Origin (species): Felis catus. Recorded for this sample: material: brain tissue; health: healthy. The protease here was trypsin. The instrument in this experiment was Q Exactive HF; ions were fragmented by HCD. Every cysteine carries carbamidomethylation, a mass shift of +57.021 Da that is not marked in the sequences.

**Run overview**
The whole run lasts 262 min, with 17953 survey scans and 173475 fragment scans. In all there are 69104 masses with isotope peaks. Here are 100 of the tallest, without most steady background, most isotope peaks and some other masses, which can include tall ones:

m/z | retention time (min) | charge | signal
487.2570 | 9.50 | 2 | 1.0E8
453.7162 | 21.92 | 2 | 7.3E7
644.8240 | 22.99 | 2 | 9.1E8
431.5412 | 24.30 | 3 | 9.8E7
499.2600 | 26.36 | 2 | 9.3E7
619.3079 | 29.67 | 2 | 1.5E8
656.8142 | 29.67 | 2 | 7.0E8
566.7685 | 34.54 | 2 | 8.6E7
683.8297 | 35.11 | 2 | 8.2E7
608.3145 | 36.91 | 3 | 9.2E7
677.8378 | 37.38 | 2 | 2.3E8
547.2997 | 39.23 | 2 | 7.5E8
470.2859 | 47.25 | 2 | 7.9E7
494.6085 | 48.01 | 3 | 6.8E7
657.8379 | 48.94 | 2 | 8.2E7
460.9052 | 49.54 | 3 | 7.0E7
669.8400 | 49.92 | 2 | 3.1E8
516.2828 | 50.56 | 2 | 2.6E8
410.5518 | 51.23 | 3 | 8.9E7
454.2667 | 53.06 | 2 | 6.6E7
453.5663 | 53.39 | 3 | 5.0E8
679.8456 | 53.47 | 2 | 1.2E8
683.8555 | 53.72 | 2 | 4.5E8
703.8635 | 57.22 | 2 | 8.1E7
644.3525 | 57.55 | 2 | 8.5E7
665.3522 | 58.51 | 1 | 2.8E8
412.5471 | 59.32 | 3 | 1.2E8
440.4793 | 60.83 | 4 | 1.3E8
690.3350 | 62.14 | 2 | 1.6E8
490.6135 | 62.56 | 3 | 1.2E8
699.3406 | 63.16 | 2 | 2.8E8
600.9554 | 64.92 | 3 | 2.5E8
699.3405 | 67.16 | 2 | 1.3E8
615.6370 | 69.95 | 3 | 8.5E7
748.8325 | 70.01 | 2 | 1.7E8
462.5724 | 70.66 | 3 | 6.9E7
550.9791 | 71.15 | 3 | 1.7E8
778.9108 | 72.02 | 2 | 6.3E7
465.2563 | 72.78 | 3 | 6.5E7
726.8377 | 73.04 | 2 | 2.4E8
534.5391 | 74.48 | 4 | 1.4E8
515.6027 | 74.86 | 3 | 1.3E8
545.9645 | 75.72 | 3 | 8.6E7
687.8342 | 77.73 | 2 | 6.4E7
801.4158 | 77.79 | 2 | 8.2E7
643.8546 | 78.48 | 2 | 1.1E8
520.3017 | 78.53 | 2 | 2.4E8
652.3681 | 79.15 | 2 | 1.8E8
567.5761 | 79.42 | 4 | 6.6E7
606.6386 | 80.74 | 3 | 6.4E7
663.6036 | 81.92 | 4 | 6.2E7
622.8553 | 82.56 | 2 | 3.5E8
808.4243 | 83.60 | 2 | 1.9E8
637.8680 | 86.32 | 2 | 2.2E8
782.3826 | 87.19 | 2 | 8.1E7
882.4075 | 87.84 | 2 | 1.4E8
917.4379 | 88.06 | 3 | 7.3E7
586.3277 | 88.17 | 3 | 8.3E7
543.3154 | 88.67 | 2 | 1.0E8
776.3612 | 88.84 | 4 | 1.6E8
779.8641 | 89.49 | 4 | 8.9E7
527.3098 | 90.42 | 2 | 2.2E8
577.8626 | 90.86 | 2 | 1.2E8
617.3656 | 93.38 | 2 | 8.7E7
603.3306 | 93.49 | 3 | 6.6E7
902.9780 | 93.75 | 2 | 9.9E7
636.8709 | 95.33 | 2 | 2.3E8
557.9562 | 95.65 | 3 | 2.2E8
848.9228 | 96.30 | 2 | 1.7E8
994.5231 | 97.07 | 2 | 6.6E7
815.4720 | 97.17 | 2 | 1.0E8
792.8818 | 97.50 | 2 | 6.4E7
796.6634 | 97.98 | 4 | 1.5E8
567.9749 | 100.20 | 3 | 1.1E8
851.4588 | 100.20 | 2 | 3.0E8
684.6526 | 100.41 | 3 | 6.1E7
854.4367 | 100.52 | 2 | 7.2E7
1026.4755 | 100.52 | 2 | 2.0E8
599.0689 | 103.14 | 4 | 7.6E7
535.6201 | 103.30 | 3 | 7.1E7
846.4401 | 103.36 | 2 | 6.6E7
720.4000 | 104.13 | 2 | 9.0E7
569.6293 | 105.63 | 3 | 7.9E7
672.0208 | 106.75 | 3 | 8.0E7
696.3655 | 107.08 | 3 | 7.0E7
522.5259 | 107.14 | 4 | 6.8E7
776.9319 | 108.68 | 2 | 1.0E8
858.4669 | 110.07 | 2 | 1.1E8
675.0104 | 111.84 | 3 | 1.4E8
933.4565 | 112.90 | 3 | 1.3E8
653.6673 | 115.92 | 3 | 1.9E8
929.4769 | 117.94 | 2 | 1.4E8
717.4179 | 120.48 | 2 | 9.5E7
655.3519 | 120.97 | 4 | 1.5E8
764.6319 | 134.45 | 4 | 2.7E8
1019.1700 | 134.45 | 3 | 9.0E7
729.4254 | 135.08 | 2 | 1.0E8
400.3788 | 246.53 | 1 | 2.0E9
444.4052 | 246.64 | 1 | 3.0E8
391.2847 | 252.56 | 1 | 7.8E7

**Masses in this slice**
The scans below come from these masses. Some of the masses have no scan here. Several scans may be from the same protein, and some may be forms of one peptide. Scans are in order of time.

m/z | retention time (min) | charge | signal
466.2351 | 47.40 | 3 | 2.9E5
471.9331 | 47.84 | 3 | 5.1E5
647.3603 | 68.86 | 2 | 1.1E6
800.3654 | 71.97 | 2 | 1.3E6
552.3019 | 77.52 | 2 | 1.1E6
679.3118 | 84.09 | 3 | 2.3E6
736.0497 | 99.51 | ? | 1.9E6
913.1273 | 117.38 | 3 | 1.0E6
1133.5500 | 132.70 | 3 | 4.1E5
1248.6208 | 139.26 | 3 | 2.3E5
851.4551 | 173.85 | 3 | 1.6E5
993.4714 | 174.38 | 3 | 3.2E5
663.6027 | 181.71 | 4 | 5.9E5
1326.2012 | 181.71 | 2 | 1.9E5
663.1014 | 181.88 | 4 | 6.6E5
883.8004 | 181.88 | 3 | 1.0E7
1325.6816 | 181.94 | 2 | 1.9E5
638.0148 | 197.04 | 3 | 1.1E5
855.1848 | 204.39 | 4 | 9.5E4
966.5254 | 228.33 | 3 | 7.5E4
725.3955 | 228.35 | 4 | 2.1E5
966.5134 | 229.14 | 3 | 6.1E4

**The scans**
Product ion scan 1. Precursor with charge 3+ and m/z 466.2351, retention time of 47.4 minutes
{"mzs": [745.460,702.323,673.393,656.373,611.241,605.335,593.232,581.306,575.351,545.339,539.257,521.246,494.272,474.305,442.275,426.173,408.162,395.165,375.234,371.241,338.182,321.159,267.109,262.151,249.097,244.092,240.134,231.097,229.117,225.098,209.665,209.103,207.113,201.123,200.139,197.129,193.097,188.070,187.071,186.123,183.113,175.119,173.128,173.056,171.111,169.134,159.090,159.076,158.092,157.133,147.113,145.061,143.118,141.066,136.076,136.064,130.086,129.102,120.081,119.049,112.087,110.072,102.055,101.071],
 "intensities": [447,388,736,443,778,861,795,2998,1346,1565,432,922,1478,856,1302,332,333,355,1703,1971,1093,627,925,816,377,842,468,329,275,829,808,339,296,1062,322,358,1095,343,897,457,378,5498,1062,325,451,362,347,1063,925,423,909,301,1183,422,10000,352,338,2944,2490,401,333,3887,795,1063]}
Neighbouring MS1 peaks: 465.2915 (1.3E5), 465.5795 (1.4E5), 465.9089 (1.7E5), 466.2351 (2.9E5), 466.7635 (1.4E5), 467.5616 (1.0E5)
Top candidate: EHQESLQAVLSR
Certainty: very likely, 90%
Source protein: Microtubule actin crosslinking factor 1 (MACF1, A0ABI8AGN4)
Explained peaks: 175.119 (y1+), 110.072 (immonium H), 375.234 (y3+), 545.339 (y5+), 101.071 (immonium Q), 267.109 (b2+), 158.092 (y1-NH3+), 474.305 (y4+), 262.151 (y2+), 102.055 (a1+), 593.232 (b5-H2O+), 611.241 (b5+), 673.393 (y6+), 656.373 (y6-NH3+), 249.097 (b2-H2O+), 395.165 (b3+), 112.087 (immonium R-NH3)

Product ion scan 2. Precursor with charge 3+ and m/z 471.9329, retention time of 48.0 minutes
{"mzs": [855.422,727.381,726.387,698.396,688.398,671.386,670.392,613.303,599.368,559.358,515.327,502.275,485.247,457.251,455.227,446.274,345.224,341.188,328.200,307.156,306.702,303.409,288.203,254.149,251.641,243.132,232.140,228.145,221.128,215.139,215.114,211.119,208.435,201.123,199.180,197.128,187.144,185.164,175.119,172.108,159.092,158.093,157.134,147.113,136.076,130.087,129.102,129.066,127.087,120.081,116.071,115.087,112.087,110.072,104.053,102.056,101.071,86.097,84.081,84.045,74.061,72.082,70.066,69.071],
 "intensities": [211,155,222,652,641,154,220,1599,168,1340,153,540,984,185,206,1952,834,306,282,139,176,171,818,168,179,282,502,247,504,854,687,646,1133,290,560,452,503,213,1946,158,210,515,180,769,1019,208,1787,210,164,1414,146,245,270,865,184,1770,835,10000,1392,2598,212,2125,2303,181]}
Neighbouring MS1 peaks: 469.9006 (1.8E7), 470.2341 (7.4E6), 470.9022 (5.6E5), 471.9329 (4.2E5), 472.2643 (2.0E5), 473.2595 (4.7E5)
Top candidate: ARQEQLELTLGR
Certainty: near certain, 99%
Source protein: Microtubule actin crosslinking factor 1 (MACF1, A0ABI8AGN4)
Explained peaks: 86.097 (immonium L/I), 84.045 (immonium E-H2O), 446.274 (y4+), 175.119 (y1+), 102.056 (immonium E), 613.303 (b5+), 559.358 (y5+), 485.247 (b4+), 215.139 (internal-LT), 101.071 (immonium Q), 345.224 (y3+), 215.114 (y2-NH3+), 698.396 (a6+), 211.119 (b2-NH3+), 688.398 (y6+), 158.093 (y1-NH3+), 187.144 (internal-LT-CO), 232.140 (y2+), 197.128 (internal-LT-H2O), 328.200 (y3-NH3+), 243.132 (b4++), 112.087 (immonium R-NH3), 228.145 (b2+), 726.387 (b6+), 670.392 (y6-H2O+), 74.061 (immonium T), 855.422 (b7+), 457.251 (a4+), 307.156 (b5++)

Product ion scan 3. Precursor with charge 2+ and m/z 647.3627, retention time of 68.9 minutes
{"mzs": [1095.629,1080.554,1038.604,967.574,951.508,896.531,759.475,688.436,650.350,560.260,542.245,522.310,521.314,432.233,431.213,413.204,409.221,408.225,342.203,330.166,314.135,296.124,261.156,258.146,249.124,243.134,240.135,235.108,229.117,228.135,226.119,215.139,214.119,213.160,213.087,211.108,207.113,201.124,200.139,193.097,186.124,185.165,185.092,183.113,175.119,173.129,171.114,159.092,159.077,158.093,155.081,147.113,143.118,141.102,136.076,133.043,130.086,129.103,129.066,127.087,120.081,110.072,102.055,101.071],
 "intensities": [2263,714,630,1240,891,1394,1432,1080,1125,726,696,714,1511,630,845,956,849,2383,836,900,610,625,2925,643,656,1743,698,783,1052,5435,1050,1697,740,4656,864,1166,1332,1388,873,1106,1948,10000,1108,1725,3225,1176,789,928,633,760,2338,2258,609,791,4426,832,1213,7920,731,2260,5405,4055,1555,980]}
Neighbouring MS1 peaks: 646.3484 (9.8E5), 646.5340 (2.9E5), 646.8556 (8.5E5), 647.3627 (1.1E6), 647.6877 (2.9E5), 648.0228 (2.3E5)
Top candidate: not identified

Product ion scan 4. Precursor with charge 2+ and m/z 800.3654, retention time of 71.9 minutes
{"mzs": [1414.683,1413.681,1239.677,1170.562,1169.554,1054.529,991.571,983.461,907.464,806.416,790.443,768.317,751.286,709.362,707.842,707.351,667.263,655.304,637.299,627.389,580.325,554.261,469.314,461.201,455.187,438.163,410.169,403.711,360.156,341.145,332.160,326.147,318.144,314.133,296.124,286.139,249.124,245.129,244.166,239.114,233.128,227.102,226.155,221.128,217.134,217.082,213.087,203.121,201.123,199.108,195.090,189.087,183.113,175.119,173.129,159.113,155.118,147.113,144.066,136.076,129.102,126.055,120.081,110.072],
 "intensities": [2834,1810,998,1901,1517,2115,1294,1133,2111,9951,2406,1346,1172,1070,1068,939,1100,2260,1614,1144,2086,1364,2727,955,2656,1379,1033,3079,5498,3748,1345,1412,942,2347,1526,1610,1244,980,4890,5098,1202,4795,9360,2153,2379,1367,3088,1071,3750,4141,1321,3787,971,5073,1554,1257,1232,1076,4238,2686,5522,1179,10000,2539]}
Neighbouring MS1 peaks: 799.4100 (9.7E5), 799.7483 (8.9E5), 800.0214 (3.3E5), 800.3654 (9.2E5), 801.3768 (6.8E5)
Top candidate: VMEGTVAAQDEFFR
Certainty: toss-up, 50%
Other possibilities: TDLHSTWQYYER selected as M+1, long shot, 5%; anything else, toss-up, 45%
Source protein: Tyrosine-protein kinase (CSK, A0ABI8A1D8), if the peptide is right
Explained peaks, taking the likeliest candidate: 120.081 (immonium F), 360.156 (b3+), 175.119 (y1+), 332.160 (a3+), 983.461 (y8+), 203.121 (a2+)
Looks chimeric with: DTPENNPDTPFDFTPENYKR, charge 3, m/z 799.68; its peaks: 217.082 (b2+), 314.133 (b3+), 709.362 (y5+), 768.317 (b7+), 806.416 (y6+), 907.464 (y7+), 1054.529 (y8+), 1169.554 (y9+), 1413.681 (y11+)

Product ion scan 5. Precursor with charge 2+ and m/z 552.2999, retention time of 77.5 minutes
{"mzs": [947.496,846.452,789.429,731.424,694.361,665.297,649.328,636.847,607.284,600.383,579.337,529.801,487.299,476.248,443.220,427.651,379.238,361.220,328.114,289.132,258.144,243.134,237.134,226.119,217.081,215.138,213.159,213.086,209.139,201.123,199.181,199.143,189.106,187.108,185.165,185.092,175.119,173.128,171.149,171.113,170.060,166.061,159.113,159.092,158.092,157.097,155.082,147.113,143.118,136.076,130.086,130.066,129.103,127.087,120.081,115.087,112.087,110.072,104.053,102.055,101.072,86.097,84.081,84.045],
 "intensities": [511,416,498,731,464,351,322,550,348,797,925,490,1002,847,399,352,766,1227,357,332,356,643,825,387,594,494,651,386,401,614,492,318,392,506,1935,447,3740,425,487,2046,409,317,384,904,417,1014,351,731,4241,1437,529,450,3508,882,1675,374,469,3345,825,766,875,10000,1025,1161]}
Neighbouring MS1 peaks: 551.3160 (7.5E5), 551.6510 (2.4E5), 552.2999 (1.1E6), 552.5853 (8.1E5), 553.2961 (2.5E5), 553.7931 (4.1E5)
Top candidate: GVTDMLAQIR
Certainty: near certain, 99%
Source protein: SRC kinase signaling inhibitor 1 (SRCIN1, A0ABI7YIY5)
Explained peaks: 86.097 (immonium L/I), 175.119 (y1+), 129.103 (a2+), 84.045 (immonium Q-NH3), 157.097 (b2+), 487.299 (y4+), 101.072 (immonium Q), 104.053 (immonium M), 600.383 (y5+), 731.424 (y6+), 947.496 (y8+), 112.087 (immonium R-NH3), 158.092 (y1-NH3+), 846.452 (y7+), 258.144 (b3+)

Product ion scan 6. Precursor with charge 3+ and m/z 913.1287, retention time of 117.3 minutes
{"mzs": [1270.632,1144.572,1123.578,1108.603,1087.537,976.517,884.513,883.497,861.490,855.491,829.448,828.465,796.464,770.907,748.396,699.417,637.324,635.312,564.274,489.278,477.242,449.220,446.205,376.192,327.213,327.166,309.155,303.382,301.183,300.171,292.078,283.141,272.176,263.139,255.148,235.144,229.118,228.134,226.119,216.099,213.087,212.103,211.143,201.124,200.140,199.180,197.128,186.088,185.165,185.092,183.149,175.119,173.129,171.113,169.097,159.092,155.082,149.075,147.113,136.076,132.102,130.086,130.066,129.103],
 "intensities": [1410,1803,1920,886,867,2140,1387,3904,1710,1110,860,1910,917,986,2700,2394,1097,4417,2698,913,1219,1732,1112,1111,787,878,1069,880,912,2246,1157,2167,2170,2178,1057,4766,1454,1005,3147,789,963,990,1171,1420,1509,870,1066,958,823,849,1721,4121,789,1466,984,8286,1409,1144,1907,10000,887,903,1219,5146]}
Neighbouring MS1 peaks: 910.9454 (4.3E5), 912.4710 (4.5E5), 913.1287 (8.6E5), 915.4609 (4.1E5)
Top candidate: VARPSLTASPQTEEFFDLIASSQSR
Certainty: near certain, 99%
Source protein: G protein signaling modulator 1 (GPSM1, A0ABI8A2R1)
Explained peaks: 635.312 (y6+), 175.119 (y1+), 883.497 (b9+), 748.396 (y7+), 564.274 (y5+), 976.517 (y9+), 1123.578 (y10+), 861.490 (y8+), 171.113 (b2+), 1270.632 (y11+), 477.242 (y4+), 309.155 (y6-H2O++), 796.464 (b8+), 1108.603 (b11+), 327.166 (internal-PQT), 327.213 (b3+)

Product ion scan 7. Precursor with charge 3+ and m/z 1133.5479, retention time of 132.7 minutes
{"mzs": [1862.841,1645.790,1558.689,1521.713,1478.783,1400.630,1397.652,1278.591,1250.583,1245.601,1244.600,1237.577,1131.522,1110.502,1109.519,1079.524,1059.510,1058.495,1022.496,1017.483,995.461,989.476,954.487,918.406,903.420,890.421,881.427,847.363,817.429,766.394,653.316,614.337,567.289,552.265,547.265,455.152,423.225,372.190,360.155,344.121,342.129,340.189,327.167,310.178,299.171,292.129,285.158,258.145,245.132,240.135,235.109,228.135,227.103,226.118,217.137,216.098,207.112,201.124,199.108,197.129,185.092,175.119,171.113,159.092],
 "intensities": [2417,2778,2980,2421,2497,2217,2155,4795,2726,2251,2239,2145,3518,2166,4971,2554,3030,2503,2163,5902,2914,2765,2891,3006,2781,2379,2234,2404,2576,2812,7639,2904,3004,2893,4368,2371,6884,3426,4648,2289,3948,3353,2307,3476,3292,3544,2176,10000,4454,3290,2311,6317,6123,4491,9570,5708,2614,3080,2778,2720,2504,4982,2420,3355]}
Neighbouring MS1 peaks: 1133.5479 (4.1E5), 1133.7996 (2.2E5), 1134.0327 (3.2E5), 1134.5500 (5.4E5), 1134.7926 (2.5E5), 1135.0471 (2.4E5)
Top candidate: FRQDGNEAVGGFFSQIGQLYMVHHLWAYK
Certainty: very likely, 90%
Source protein: NIPSNAP domain-containing protein (NIPSNAP2, A0ABI7XNY6)
Explained peaks: 1017.483 (b9+), 1278.591 (b12+), 547.265 (b4+), 1131.522 (b11+), 310.178 (y2+), 159.092 (immonium W), 918.406 (b8+), 567.289 (y4+), 954.487 (y7+), 989.476 (a9+), 817.429 (y6+), 847.363 (b7+)

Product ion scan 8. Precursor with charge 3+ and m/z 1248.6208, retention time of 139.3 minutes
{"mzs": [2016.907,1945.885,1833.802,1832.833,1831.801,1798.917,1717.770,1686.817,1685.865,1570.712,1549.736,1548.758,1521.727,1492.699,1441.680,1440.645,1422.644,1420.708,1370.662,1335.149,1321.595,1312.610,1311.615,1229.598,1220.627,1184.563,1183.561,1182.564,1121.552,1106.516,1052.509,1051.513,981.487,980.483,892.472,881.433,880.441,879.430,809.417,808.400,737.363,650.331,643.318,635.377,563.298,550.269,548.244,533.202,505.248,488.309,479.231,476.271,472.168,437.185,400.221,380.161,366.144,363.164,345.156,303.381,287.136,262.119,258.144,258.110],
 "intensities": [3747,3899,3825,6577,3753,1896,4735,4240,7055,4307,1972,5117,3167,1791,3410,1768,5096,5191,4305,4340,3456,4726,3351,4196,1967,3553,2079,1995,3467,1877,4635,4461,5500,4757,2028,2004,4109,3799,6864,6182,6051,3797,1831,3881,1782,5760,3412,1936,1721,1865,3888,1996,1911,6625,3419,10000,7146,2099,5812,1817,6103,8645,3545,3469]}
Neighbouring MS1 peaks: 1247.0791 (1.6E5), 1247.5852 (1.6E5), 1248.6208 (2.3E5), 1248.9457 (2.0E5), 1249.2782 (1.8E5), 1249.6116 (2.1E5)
Top candidate: NFTQGLVEDAPDGSDASQLLHQAEVTQQEFLEVK
Certainty: very likely, 90%
Source protein: Microtubule actin crosslinking factor 1 (MACF1, A0ABI8AGN4)
Explained peaks: 262.119 (b2+), 1685.865 (y14+), 345.156 (b3-H2O+), 1420.708 (y12+), 1548.758 (y13+), 1335.149 (y24++), 1370.662 (y25++), 1945.885 (b19+), 635.377 (y5+), 548.244 (b5+), 363.164 (b3+), 892.472 (y7+), 1220.627 (y10+), 472.168 (internal-PDGSD), 1798.917 (y15+), 488.309 (y4+), 643.318 (b6-H2O+), 1492.699 (y27++)

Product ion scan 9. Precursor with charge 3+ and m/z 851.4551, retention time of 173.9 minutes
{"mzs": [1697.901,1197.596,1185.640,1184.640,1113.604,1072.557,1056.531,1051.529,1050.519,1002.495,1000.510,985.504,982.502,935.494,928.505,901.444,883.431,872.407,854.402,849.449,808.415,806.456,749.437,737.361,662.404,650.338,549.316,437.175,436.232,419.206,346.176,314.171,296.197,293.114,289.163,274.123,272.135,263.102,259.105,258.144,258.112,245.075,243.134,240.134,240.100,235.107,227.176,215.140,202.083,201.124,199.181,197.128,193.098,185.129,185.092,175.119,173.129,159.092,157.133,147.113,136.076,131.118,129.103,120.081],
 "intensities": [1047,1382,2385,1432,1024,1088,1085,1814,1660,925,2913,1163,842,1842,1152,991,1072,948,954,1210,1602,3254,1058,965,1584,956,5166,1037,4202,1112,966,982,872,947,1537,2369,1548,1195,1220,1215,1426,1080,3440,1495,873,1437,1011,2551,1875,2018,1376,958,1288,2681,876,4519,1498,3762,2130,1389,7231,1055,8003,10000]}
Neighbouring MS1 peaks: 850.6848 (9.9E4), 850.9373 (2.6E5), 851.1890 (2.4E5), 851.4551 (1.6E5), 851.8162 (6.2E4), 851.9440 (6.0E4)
Top candidate: LEWLSLLPSAEKLEQVLQWNR
Certainty: very likely, 90%
Source protein: Extended synaptotagmin 1 (ESYT1, A0ABI7ZPZ3)
Explained peaks: 175.119 (y1+), 159.092 (immonium W), 243.134 (b2+), 215.140 (a2+), 1185.640 (y9+), 272.135 (y2-NH3+), 289.163 (y2+), 849.449 (y14++), 1072.557 (y8+), 1697.901 (y14+)

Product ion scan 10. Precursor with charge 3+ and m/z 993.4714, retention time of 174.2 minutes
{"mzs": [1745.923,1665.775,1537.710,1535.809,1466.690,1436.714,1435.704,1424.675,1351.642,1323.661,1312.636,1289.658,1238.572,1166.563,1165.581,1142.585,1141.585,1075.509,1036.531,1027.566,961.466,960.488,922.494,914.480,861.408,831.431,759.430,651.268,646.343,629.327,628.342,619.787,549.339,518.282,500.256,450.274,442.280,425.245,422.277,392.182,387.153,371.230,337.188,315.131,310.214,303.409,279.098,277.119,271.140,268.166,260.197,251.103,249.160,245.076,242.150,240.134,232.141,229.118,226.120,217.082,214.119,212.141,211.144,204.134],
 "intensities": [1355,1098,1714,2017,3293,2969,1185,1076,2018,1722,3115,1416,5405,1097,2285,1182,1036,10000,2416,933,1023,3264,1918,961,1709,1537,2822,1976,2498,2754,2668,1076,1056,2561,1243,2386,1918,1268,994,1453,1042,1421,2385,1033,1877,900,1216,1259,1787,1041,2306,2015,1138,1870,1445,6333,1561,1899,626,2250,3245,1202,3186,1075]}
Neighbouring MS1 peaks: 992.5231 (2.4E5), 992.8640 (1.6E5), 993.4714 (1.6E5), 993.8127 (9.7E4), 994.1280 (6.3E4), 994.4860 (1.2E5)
Top candidate: unidentified
Some peaks fit a peptide that may have been co-isolated: DESYRPIVDYIDAQFENYLQEELK, charge 3, m/z 993.14; its peaks: 245.076 (b2+), 260.197 (y2+), 518.282 (y4+), 646.343 (y5+), 759.430 (y6+), 861.408 (b7+), 922.494 (y7+), 1036.531 (y8+), 1075.509 (b9+), 1165.581 (y9+), 1238.572 (b10+), 1312.636 (y10+), 1537.710 (b13+), 1665.775 (b14+)

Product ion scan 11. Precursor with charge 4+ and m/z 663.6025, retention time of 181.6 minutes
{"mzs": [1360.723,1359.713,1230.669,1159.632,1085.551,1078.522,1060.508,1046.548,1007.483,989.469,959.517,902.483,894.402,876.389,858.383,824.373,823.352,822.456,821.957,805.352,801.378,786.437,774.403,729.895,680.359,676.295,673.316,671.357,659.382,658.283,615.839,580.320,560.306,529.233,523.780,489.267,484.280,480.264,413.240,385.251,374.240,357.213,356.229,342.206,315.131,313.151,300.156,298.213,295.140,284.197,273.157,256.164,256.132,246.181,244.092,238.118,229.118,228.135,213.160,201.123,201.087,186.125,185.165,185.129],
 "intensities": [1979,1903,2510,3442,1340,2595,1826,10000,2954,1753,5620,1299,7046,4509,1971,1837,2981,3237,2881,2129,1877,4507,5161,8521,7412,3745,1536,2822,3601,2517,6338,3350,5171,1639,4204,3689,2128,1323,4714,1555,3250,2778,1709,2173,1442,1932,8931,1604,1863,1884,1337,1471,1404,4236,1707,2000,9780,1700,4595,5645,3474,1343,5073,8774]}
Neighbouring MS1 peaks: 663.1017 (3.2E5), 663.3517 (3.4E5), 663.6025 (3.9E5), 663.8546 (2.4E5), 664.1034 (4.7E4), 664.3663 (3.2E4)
Top candidate: GPGTSFEFALAIVEALSGKDVADQVK selected as M+2
Certainty: near certain, 99%
Source protein: DJ-1/PfpI domain-containing protein (PARK7, A0ABI7ZWL6)
Explained peaks: 1046.548 (y10+), 229.118 (internal-VE), 300.156 (internal-VEA), 185.129 (internal-AL), 729.895 (y14++), 680.359 (y13++), 894.402 (b9+), 615.839 (y12++), 201.123 (internal-LS), 959.517 (y9+), 560.306 (y5+), 774.403 (y7+), 185.165 (internal-IV-CO), 413.240 (internal-AIVE), 213.160 (internal-IV), 876.389 (b9-H2O+), 786.437 (y15++), 246.181 (y2+), 523.780 (y10++), 676.295 (b7+), 489.267 (y4+), 201.087 (internal-EA), 1159.632 (y11+), 580.320 (y11++), 374.240 (y3+), 822.456 (y16++ isotope), 1007.483 (b10+), 821.957 (y16++), 671.357 (y13-H2O++), 357.213 (y3-NH3+), 1078.522 (b11+), 658.283 (b7-H2O+), 1230.669 (y12+), 342.206 (internal-IVE), 805.352 (b8-H2O+), 1360.723 (y13+ isotope), 313.151 (b4+), 1359.713 (y13+), 284.197 (internal-AIV), 295.140 (b4-H2O+), 1060.508 (b11-H2O+), 989.469 (b10-H2O+), 356.229 (y3-H2O+), 244.092 (internal-DQ), 228.135 (internal-QV), 298.213 (internal-LAI), 256.164 (internal-ALA), 315.131 (internal-ADQ), 186.125 (internal-GK), 273.157 (internal-SGK), 480.264 (y9++)

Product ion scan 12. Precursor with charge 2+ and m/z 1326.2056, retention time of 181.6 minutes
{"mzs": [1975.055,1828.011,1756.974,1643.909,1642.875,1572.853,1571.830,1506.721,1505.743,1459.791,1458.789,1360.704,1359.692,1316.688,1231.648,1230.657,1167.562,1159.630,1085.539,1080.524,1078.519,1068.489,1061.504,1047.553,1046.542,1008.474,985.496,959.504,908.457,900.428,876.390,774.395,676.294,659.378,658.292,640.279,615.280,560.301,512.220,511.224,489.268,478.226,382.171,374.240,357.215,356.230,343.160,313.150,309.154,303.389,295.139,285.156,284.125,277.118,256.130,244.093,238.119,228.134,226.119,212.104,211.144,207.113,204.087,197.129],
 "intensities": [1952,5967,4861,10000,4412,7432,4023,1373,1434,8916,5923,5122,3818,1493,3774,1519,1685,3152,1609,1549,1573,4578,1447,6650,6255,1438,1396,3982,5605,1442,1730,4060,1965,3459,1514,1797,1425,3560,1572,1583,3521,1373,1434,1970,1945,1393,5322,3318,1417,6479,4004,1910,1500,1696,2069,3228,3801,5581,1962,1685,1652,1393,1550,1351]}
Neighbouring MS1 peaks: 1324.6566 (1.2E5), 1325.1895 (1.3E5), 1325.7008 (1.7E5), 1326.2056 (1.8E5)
Top candidate: GPGTSFEFALAIVEALSGKDVADQVK selected as M+2
Certainty: near certain, 99%
Source protein: DJ-1/PfpI domain-containing protein (PARK7, A0ABI7ZWL6)
Explained peaks: 1459.791 (y14+ isotope), 1047.553 (y10+ isotope), 1046.542 (y10+), 1458.789 (y14+), 343.160 (internal-DQV), 1360.704 (y13+ isotope), 1642.875 (y16+), 774.395 (y7+), 295.139 (b4-H2O+), 959.504 (y9+), 1359.692 (y13+), 238.119 (internal-PGT-H2O), 560.301 (y5+), 489.268 (y4+), 659.378 (y6+), 313.150 (b4+), 1159.630 (y11+), 256.130 (internal-PGT), 374.240 (y3+), 676.294 (b7+), 357.215 (y3-NH3+), 285.156 (a4+), 876.390 (b9-H2O+), 212.104 (b3+), 1078.519 (b11+), 1230.657 (y12+), 658.292 (b7-H2O+), 1316.688 (precursor-NH3++), 382.171 (b5-H2O+), 356.230 (y3-H2O+)

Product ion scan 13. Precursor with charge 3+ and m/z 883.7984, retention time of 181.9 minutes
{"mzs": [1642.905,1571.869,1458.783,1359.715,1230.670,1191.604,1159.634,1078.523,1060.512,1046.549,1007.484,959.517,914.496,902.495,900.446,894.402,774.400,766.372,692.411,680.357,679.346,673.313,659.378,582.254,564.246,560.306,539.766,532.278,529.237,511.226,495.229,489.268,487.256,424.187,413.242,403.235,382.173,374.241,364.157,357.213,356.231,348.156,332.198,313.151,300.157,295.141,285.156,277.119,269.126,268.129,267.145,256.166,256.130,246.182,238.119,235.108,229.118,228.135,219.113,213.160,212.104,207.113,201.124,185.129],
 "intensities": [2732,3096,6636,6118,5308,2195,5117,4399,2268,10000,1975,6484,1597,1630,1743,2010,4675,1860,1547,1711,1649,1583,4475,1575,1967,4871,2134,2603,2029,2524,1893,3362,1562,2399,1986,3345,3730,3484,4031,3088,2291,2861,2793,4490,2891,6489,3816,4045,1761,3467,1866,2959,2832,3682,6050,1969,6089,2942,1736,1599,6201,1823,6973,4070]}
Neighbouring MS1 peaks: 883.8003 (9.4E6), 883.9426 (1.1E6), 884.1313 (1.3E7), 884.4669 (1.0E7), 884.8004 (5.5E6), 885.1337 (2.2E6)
Top candidate: GPGTSFEFALAIVEALSGKDVADQVK
Certainty: near certain, 99%
Source protein: DJ-1/PfpI domain-containing protein (PARK7, A0ABI7ZWL6)
Explained peaks: 1046.549 (y10+), 201.124 (internal-LS), 1458.783 (y14+), 295.141 (b4-H2O+), 959.517 (y9+), 212.104 (b3+), 1359.715 (y13+), 229.118 (internal-VE), 238.119 (internal-PGT-H2O), 1230.670 (y12+), 1159.634 (y11+), 560.306 (y5+), 774.400 (y7+), 313.151 (b4+), 659.378 (y6+), 1078.523 (b11+), 185.129 (internal-AL), 277.119 (internal-FE), 285.156 (a4+), 382.173 (b5-H2O+), 246.182 (y2+), 374.241 (y3+), 489.268 (y4+), 403.235 (internal-FALA), 1571.869 (y15+), 357.213 (y3-NH3+), 256.166 (internal-ALA), 228.135 (internal-QV), 300.157 (internal-VEA), 348.156 (internal-EFA), 256.130 (internal-PGT), 332.198 (internal-FAL), 1642.905 (y16+), 424.187 (internal-FEF), 356.231 (y3-H2O+), 1060.512 (b11-H2O+), 1191.604 (b12+), 529.237 (b6-H2O+), 894.402 (b9+), 413.242 (internal-AIVE), 1007.484 (b10+), 235.108 (internal-SF), 207.113 (internal-SF-CO), 219.113 (internal-FA), 680.357 (y13++), 902.495 (y8+), 213.160 (internal-IV)

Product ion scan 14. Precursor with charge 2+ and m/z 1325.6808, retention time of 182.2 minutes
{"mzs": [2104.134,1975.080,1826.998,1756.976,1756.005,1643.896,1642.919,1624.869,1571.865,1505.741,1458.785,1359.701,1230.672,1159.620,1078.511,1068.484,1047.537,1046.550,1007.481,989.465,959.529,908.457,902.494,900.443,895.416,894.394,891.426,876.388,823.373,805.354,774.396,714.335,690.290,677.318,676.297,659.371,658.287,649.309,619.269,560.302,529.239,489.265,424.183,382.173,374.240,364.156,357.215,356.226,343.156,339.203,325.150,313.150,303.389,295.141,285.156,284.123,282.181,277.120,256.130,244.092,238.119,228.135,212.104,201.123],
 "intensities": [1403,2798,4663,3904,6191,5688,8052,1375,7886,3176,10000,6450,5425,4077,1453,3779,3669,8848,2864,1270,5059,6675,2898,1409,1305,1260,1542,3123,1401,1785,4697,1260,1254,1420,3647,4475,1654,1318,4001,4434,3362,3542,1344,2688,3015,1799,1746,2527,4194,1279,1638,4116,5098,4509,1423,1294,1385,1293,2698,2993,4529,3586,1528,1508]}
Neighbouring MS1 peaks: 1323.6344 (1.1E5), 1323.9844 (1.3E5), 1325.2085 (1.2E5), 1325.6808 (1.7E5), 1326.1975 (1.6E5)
Top candidate: GPGTSFEFALAIVEALSGKDVADQVK selected as M+1
Certainty: likely, 70%
Other possibilities: anything else, long shot, 30%
Source protein: DJ-1/PfpI domain-containing protein (PARK7, A0ABI7ZWL6), if the peptide is right
Explained peaks: 1458.785 (y14+), 1046.550 (y10+), 1642.919 (y16+), 1571.865 (y15+), 1359.701 (y13+), 1756.005 (y17+), 1230.672 (y12+), 959.529 (y9+), 774.396 (y7+), 1826.998 (y18+), 238.119 (internal-PGT-H2O), 295.141 (b4-H2O+), 659.371 (y6+), 560.302 (y5+), 313.150 (b4+), 1159.620 (y11+), 619.269 (internal-PGTSFE), 676.297 (b7+), 228.135 (internal-QV), 489.265 (y4+), 529.239 (b6-H2O+), 876.388 (b9-H2O+), 374.240 (y3+), 244.092 (internal-DQ), 902.494 (y8+), 1007.481 (b10+), 256.130 (internal-PGT), 382.173 (b5-H2O+), 356.226 (y3-H2O+), 805.354 (b8-H2O+), 357.215 (y3-NH3+), 658.287 (b7-H2O+), 212.104 (b3+), 201.123 (internal-LS), 1078.511 (b11+), 285.156 (a4+), 823.373 (b8+), 1624.869 (y16-H2O+), 424.183 (internal-FEF), 277.120 (internal-FE), 989.465 (b10-H2O+), 894.394 (b9+)

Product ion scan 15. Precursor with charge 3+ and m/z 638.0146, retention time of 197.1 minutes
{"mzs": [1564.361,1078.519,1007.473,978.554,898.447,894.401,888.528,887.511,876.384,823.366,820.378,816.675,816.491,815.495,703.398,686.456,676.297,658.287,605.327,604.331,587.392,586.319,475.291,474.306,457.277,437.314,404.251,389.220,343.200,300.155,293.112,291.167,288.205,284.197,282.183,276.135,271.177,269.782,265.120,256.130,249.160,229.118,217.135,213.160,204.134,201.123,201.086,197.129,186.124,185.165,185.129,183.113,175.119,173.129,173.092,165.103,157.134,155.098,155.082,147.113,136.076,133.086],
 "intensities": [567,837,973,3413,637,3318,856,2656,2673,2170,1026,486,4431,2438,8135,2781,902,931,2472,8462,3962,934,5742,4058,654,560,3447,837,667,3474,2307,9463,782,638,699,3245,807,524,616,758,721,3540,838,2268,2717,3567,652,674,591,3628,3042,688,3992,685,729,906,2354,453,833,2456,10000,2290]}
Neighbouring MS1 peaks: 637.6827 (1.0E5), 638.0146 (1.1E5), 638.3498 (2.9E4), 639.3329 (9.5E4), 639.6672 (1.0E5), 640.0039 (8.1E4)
Top candidate: no peptide assigned

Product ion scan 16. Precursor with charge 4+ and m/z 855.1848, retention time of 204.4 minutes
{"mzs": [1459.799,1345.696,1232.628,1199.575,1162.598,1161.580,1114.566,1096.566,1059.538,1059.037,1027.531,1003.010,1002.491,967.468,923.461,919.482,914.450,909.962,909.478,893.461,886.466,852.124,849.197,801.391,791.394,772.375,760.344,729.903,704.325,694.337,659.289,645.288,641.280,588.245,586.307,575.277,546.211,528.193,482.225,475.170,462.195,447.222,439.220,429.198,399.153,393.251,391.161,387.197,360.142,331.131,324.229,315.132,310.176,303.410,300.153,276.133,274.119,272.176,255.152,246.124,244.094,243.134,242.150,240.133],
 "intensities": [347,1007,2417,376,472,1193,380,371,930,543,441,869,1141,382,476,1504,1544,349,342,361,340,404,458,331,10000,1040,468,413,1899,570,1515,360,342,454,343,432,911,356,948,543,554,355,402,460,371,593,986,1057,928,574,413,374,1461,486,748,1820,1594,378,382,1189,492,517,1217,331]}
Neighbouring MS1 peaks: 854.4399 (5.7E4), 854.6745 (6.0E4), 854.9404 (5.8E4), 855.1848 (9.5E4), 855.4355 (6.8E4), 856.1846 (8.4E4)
Top candidate: FQDALEPLLSWLADTEELIANQKPPSAEYK selected as M+1
Certainty: near certain, 99%
Source protein: Microtubule actin crosslinking factor 1 (MACF1, A0ABI8AGN4)
Explained peaks: 791.394 (y7+), 1232.628 (y11+), 704.325 (b6+), 276.133 (b2+), 274.119 (internal-SW), 914.450 (b8+), 919.482 (y8+), 310.176 (y2+), 1161.580 (y10+), 246.124 (internal-SW-CO), 1002.491 (y18++), 387.197 (y7-H2O++), 1345.696 (y12+), 391.161 (b3+), 482.225 (internal-PPSAE), 1059.538 (y19++ isotope), 300.153 (internal-DAL), 694.337 (y6+), 462.195 (b4+), 1059.037 (y19++), 243.134 (internal-LE), 244.094 (internal-QD), 429.198 (internal-DALE), 1027.531 (b9+), 575.277 (b5+), 324.229 (internal-PLL), 729.903 (y13++), 439.220 (y3+), 1114.566 (b10+), 1096.566 (b10-H2O+), 645.288 (internal-PPSAEY), 909.478 (y16++), 886.466 (a8+), 801.391 (b7+)

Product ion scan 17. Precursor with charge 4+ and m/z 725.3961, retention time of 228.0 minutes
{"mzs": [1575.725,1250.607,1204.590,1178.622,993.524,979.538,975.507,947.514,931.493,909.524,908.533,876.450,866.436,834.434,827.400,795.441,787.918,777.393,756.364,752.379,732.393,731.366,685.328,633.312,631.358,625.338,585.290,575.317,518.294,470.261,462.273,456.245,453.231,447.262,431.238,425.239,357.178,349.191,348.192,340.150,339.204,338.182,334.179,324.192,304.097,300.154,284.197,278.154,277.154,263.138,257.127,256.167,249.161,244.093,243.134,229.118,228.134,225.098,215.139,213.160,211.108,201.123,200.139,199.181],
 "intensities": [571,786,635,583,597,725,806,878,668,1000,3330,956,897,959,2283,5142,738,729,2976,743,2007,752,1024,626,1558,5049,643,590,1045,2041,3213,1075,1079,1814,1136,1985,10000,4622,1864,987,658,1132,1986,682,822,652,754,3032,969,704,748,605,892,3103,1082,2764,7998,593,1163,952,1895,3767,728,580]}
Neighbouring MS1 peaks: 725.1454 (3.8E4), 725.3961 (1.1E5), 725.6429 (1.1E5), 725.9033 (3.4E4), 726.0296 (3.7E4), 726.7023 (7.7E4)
Top candidate: LNEIVEAANAVISHIDQTALAVYIAMK selected as M+1
Certainty: likely, 70%
Other possibilities: LNEIVEAANAVISHIDQ(deam)TALAVYIAMK, long shot, 10%; LNEIVEAAN(deam)AVISHIDQTALAVYIAMK, long shot, 5%
Source protein: Tripeptidyl-peptidase 2 (TPP2, A0ABI7WPX7)
Explained peaks, taking the likeliest candidate: 357.178 (b3+), 228.134 (b2+), 795.441 (y7+), 625.338 (y5+), 349.191 (y3+), 201.123 (internal-IS), 908.533 (y8+), 462.273 (y4+), 244.093 (internal-NE), 278.154 (y2+), 229.118 (internal-VE), 470.261 (b4+), 334.179 (internal-AVY), 211.108 (b2-NH3+), 348.192 (internal-YIA), 447.262 (internal-LAVY), 215.139 (internal-EI-CO), 338.182 (internal-ISH), 243.134 (internal-EI), 453.231 (b4-NH3+), 456.245 (internal-NEIV), 340.150 (b3-NH3+), 277.154 (internal-YI), 213.160 (internal-IV), 249.161 (internal-YI-CO), 284.197 (internal-AVI), 257.127 (internal-AAN), 752.379 (b7-NH3+), 200.139 (a2+), 263.138 (internal-VY), 300.154 (internal-VEA), 256.167 (internal-ALA), 225.098 (internal-SH)

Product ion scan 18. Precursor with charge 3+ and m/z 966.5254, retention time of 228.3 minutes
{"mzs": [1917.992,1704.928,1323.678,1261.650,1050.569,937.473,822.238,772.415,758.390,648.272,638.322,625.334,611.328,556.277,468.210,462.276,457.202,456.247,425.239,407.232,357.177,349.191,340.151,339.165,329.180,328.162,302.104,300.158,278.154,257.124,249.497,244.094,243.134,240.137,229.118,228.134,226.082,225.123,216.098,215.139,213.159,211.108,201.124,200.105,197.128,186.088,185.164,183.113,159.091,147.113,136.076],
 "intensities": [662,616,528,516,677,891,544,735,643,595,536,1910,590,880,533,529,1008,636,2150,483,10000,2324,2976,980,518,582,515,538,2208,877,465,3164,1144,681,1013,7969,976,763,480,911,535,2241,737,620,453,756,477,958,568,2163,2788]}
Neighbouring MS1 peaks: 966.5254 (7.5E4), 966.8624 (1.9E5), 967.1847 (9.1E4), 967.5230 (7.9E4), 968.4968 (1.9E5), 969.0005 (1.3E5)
Top candidate: LNEIVEAANAVISHIDQTALAVYIAMK
Certainty: very likely, 90%
Source protein: Tripeptidyl-peptidase 2 (TPP2, A0ABI7WPX7)
Explained peaks: 357.177 (b3+), 228.134 (b2+), 244.094 (internal-NE), 340.151 (b3-NH3+), 136.076 (immonium Y), 349.191 (y3+), 211.108 (b2-NH3+), 278.154 (y2+), 147.113 (y1+), 625.334 (y5+), 243.134 (internal-EI), 229.118 (internal-VE), 339.165 (b3-H2O+), 226.082 (internal-NE-H2O), 183.113 (internal-IS-H2O), 215.139 (internal-EI-CO), 937.473 (b9-NH3+), 257.124 (internal-AAN), 225.123 (internal-EI-H2O), 186.088 (internal-AN), 201.124 (internal-IS), 456.247 (internal-NEIV), 328.162 (internal-AANA), 300.158 (internal-VEA), 213.159 (internal-IV), 462.276 (y4+), 329.180 (a3+), 216.098 (internal-NE-CO), 185.164 (internal-IV-CO)

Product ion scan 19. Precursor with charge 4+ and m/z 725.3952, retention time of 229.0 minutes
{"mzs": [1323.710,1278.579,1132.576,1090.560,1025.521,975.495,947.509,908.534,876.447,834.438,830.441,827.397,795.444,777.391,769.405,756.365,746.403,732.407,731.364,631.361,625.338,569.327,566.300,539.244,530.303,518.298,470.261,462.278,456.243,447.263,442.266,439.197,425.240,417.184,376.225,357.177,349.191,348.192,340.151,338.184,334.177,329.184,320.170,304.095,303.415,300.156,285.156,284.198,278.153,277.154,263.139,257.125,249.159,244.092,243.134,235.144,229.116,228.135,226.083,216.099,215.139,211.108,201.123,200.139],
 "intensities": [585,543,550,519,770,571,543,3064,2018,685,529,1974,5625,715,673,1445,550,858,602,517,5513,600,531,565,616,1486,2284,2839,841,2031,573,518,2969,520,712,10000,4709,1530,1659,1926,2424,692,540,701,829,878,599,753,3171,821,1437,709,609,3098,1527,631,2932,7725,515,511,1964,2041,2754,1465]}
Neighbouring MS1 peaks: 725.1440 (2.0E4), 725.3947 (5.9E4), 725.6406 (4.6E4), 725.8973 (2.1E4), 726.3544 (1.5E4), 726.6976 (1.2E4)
Top candidate: LNEIVEAANAVISHIDQTALAVYIAMK selected as M+1
Certainty: very likely, 95%
Source protein: Tripeptidyl-peptidase 2 (TPP2, A0ABI7WPX7)
Explained peaks: 357.177 (b3+), 228.135 (b2+), 795.444 (y7+), 625.338 (y5+), 349.191 (y3+), 278.153 (y2+), 244.092 (internal-NE), 908.534 (y8+), 229.116 (internal-VE), 462.278 (y4+), 201.123 (internal-IS), 334.177 (internal-AVY), 470.261 (b4+), 211.108 (b2-NH3+), 447.263 (internal-LAVY), 215.139 (internal-EI-CO), 338.184 (internal-ISH), 340.151 (b3-NH3+), 348.192 (internal-YIA), 243.134 (internal-EI), 200.139 (a2+), 263.139 (internal-VY), 300.156 (internal-VEA), 456.243 (internal-NEIV), 277.154 (internal-YI), 1025.521 (b10+), 284.198 (internal-AVI), 376.225 (internal-VYI), 257.125 (internal-AAN), 329.184 (a3+), 769.405 (b7+), 235.144 (internal-VY-CO), 249.159 (internal-YI-CO), 569.327 (b5+), 285.156 (internal-NAV), 1323.710 (y12+), 442.266 (a4+), 320.170 (internal-ISH-H2O), 226.083 (internal-NE-H2O), 216.099 (internal-NE-CO)

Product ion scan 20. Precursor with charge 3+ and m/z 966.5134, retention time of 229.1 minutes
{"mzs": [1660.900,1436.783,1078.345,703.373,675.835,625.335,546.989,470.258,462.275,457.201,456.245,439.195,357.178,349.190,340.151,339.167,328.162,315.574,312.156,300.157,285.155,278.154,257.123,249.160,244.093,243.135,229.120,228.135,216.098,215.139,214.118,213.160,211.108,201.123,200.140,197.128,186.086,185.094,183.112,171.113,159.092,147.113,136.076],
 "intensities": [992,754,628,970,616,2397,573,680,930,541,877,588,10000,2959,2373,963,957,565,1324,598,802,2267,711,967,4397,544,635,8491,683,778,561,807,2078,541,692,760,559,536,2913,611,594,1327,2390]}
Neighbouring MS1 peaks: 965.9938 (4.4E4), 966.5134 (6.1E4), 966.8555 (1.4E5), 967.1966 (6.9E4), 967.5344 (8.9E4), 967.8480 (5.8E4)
The same precursor as scan 18. The peaks in common include scan 18's b2+, b3+, y1+, y2+, y3+, y4+ and y5+.
Top candidate: LNEIVEAANAVISHIDQTALAVYIAMK
Certainty: very likely, 90%
Source protein: Tripeptidyl-peptidase 2 (TPP2, A0ABI7WPX7)
Explained peaks: 357.178 (b3+), 228.135 (b2+), 244.093 (internal-NE), 349.190 (y3+), 183.112 (internal-IS-H2O), 625.335 (y5+), 136.076 (immonium Y), 340.151 (b3-NH3+), 278.154 (y2+), 211.108 (b2-NH3+), 147.113 (y1+), 339.167 (b3-H2O+), 328.162 (internal-AANA), 462.275 (y4+), 456.245 (internal-NEIV), 213.160 (internal-IV), 285.155 (internal-NAV), 215.139 (internal-EI-CO), 1436.783 (y13+), 257.123 (internal-AAN), 200.140 (a2+), 216.098 (internal-NE-CO), 470.258 (b4+), 229.120 (internal-VE), 171.113 (internal-AV), 300.157 (internal-VEA), 186.086 (internal-AN), 243.135 (internal-EI), 201.123 (internal-IS)

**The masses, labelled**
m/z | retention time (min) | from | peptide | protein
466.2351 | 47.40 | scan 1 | EHQESLQAVLSR | MACF1
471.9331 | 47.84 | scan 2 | ARQEQLELTLGR | MACF1
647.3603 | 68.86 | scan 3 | not assigned | -
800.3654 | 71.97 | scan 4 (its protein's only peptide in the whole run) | VMEGTVAAQDEFFR (uncertain) | CSK, if the peptide is right (rests on one peptide)
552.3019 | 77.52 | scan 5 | GVTDMLAQIR | SRCIN1
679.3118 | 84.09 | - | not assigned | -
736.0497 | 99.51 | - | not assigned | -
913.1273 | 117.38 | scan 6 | VARPSLTASPQTEEFFDLIASSQSR | GPSM1
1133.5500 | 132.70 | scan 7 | FRQDGNEAVGGFFSQIGQLYMVHHLWAYK | NIPSNAP2
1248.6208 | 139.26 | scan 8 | NFTQGLVEDAPDGSDASQLLHQAEVTQQEFLEVK | MACF1
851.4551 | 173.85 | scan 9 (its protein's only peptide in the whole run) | LEWLSLLPSAEKLEQVLQWNR | ESYT1 (rests on one peptide)
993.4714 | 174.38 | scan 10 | not assigned | -
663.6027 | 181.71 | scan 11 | GPGTSFEFALAIVEALSGKDVADQVK selected as M+2 | PARK7
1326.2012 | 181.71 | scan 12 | GPGTSFEFALAIVEALSGKDVADQVK selected as M+2 | PARK7
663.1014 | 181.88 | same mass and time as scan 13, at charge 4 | GPGTSFEFALAIVEALSGKDVADQVK | PARK7
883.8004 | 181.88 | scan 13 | GPGTSFEFALAIVEALSGKDVADQVK | PARK7
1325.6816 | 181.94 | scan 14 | GPGTSFEFALAIVEALSGKDVADQVK selected as M+1 (uncertain) | PARK7, if the peptide is right
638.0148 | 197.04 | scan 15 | not assigned | -
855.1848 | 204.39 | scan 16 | FQDALEPLLSWLADTEELIANQKPPSAEYK selected as M+1 | MACF1
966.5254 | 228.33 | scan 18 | LNEIVEAANAVISHIDQTALAVYIAMK | TPP2
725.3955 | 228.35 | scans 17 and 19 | LNEIVEAANAVISHIDQTALAVYIAMK selected as M+1 | TPP2
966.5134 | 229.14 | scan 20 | LNEIVEAANAVISHIDQTALAVYIAMK | TPP2

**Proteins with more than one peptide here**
- Scans 1, 2, 8 and 16: 4 peptides of Microtubule actin crosslinking factor 1 (MACF1, A0ABI8AGN4). These scans cover residues 4479-4490, 5100-5133, 5247-5258 and 5373-5402 of its 7584 residues.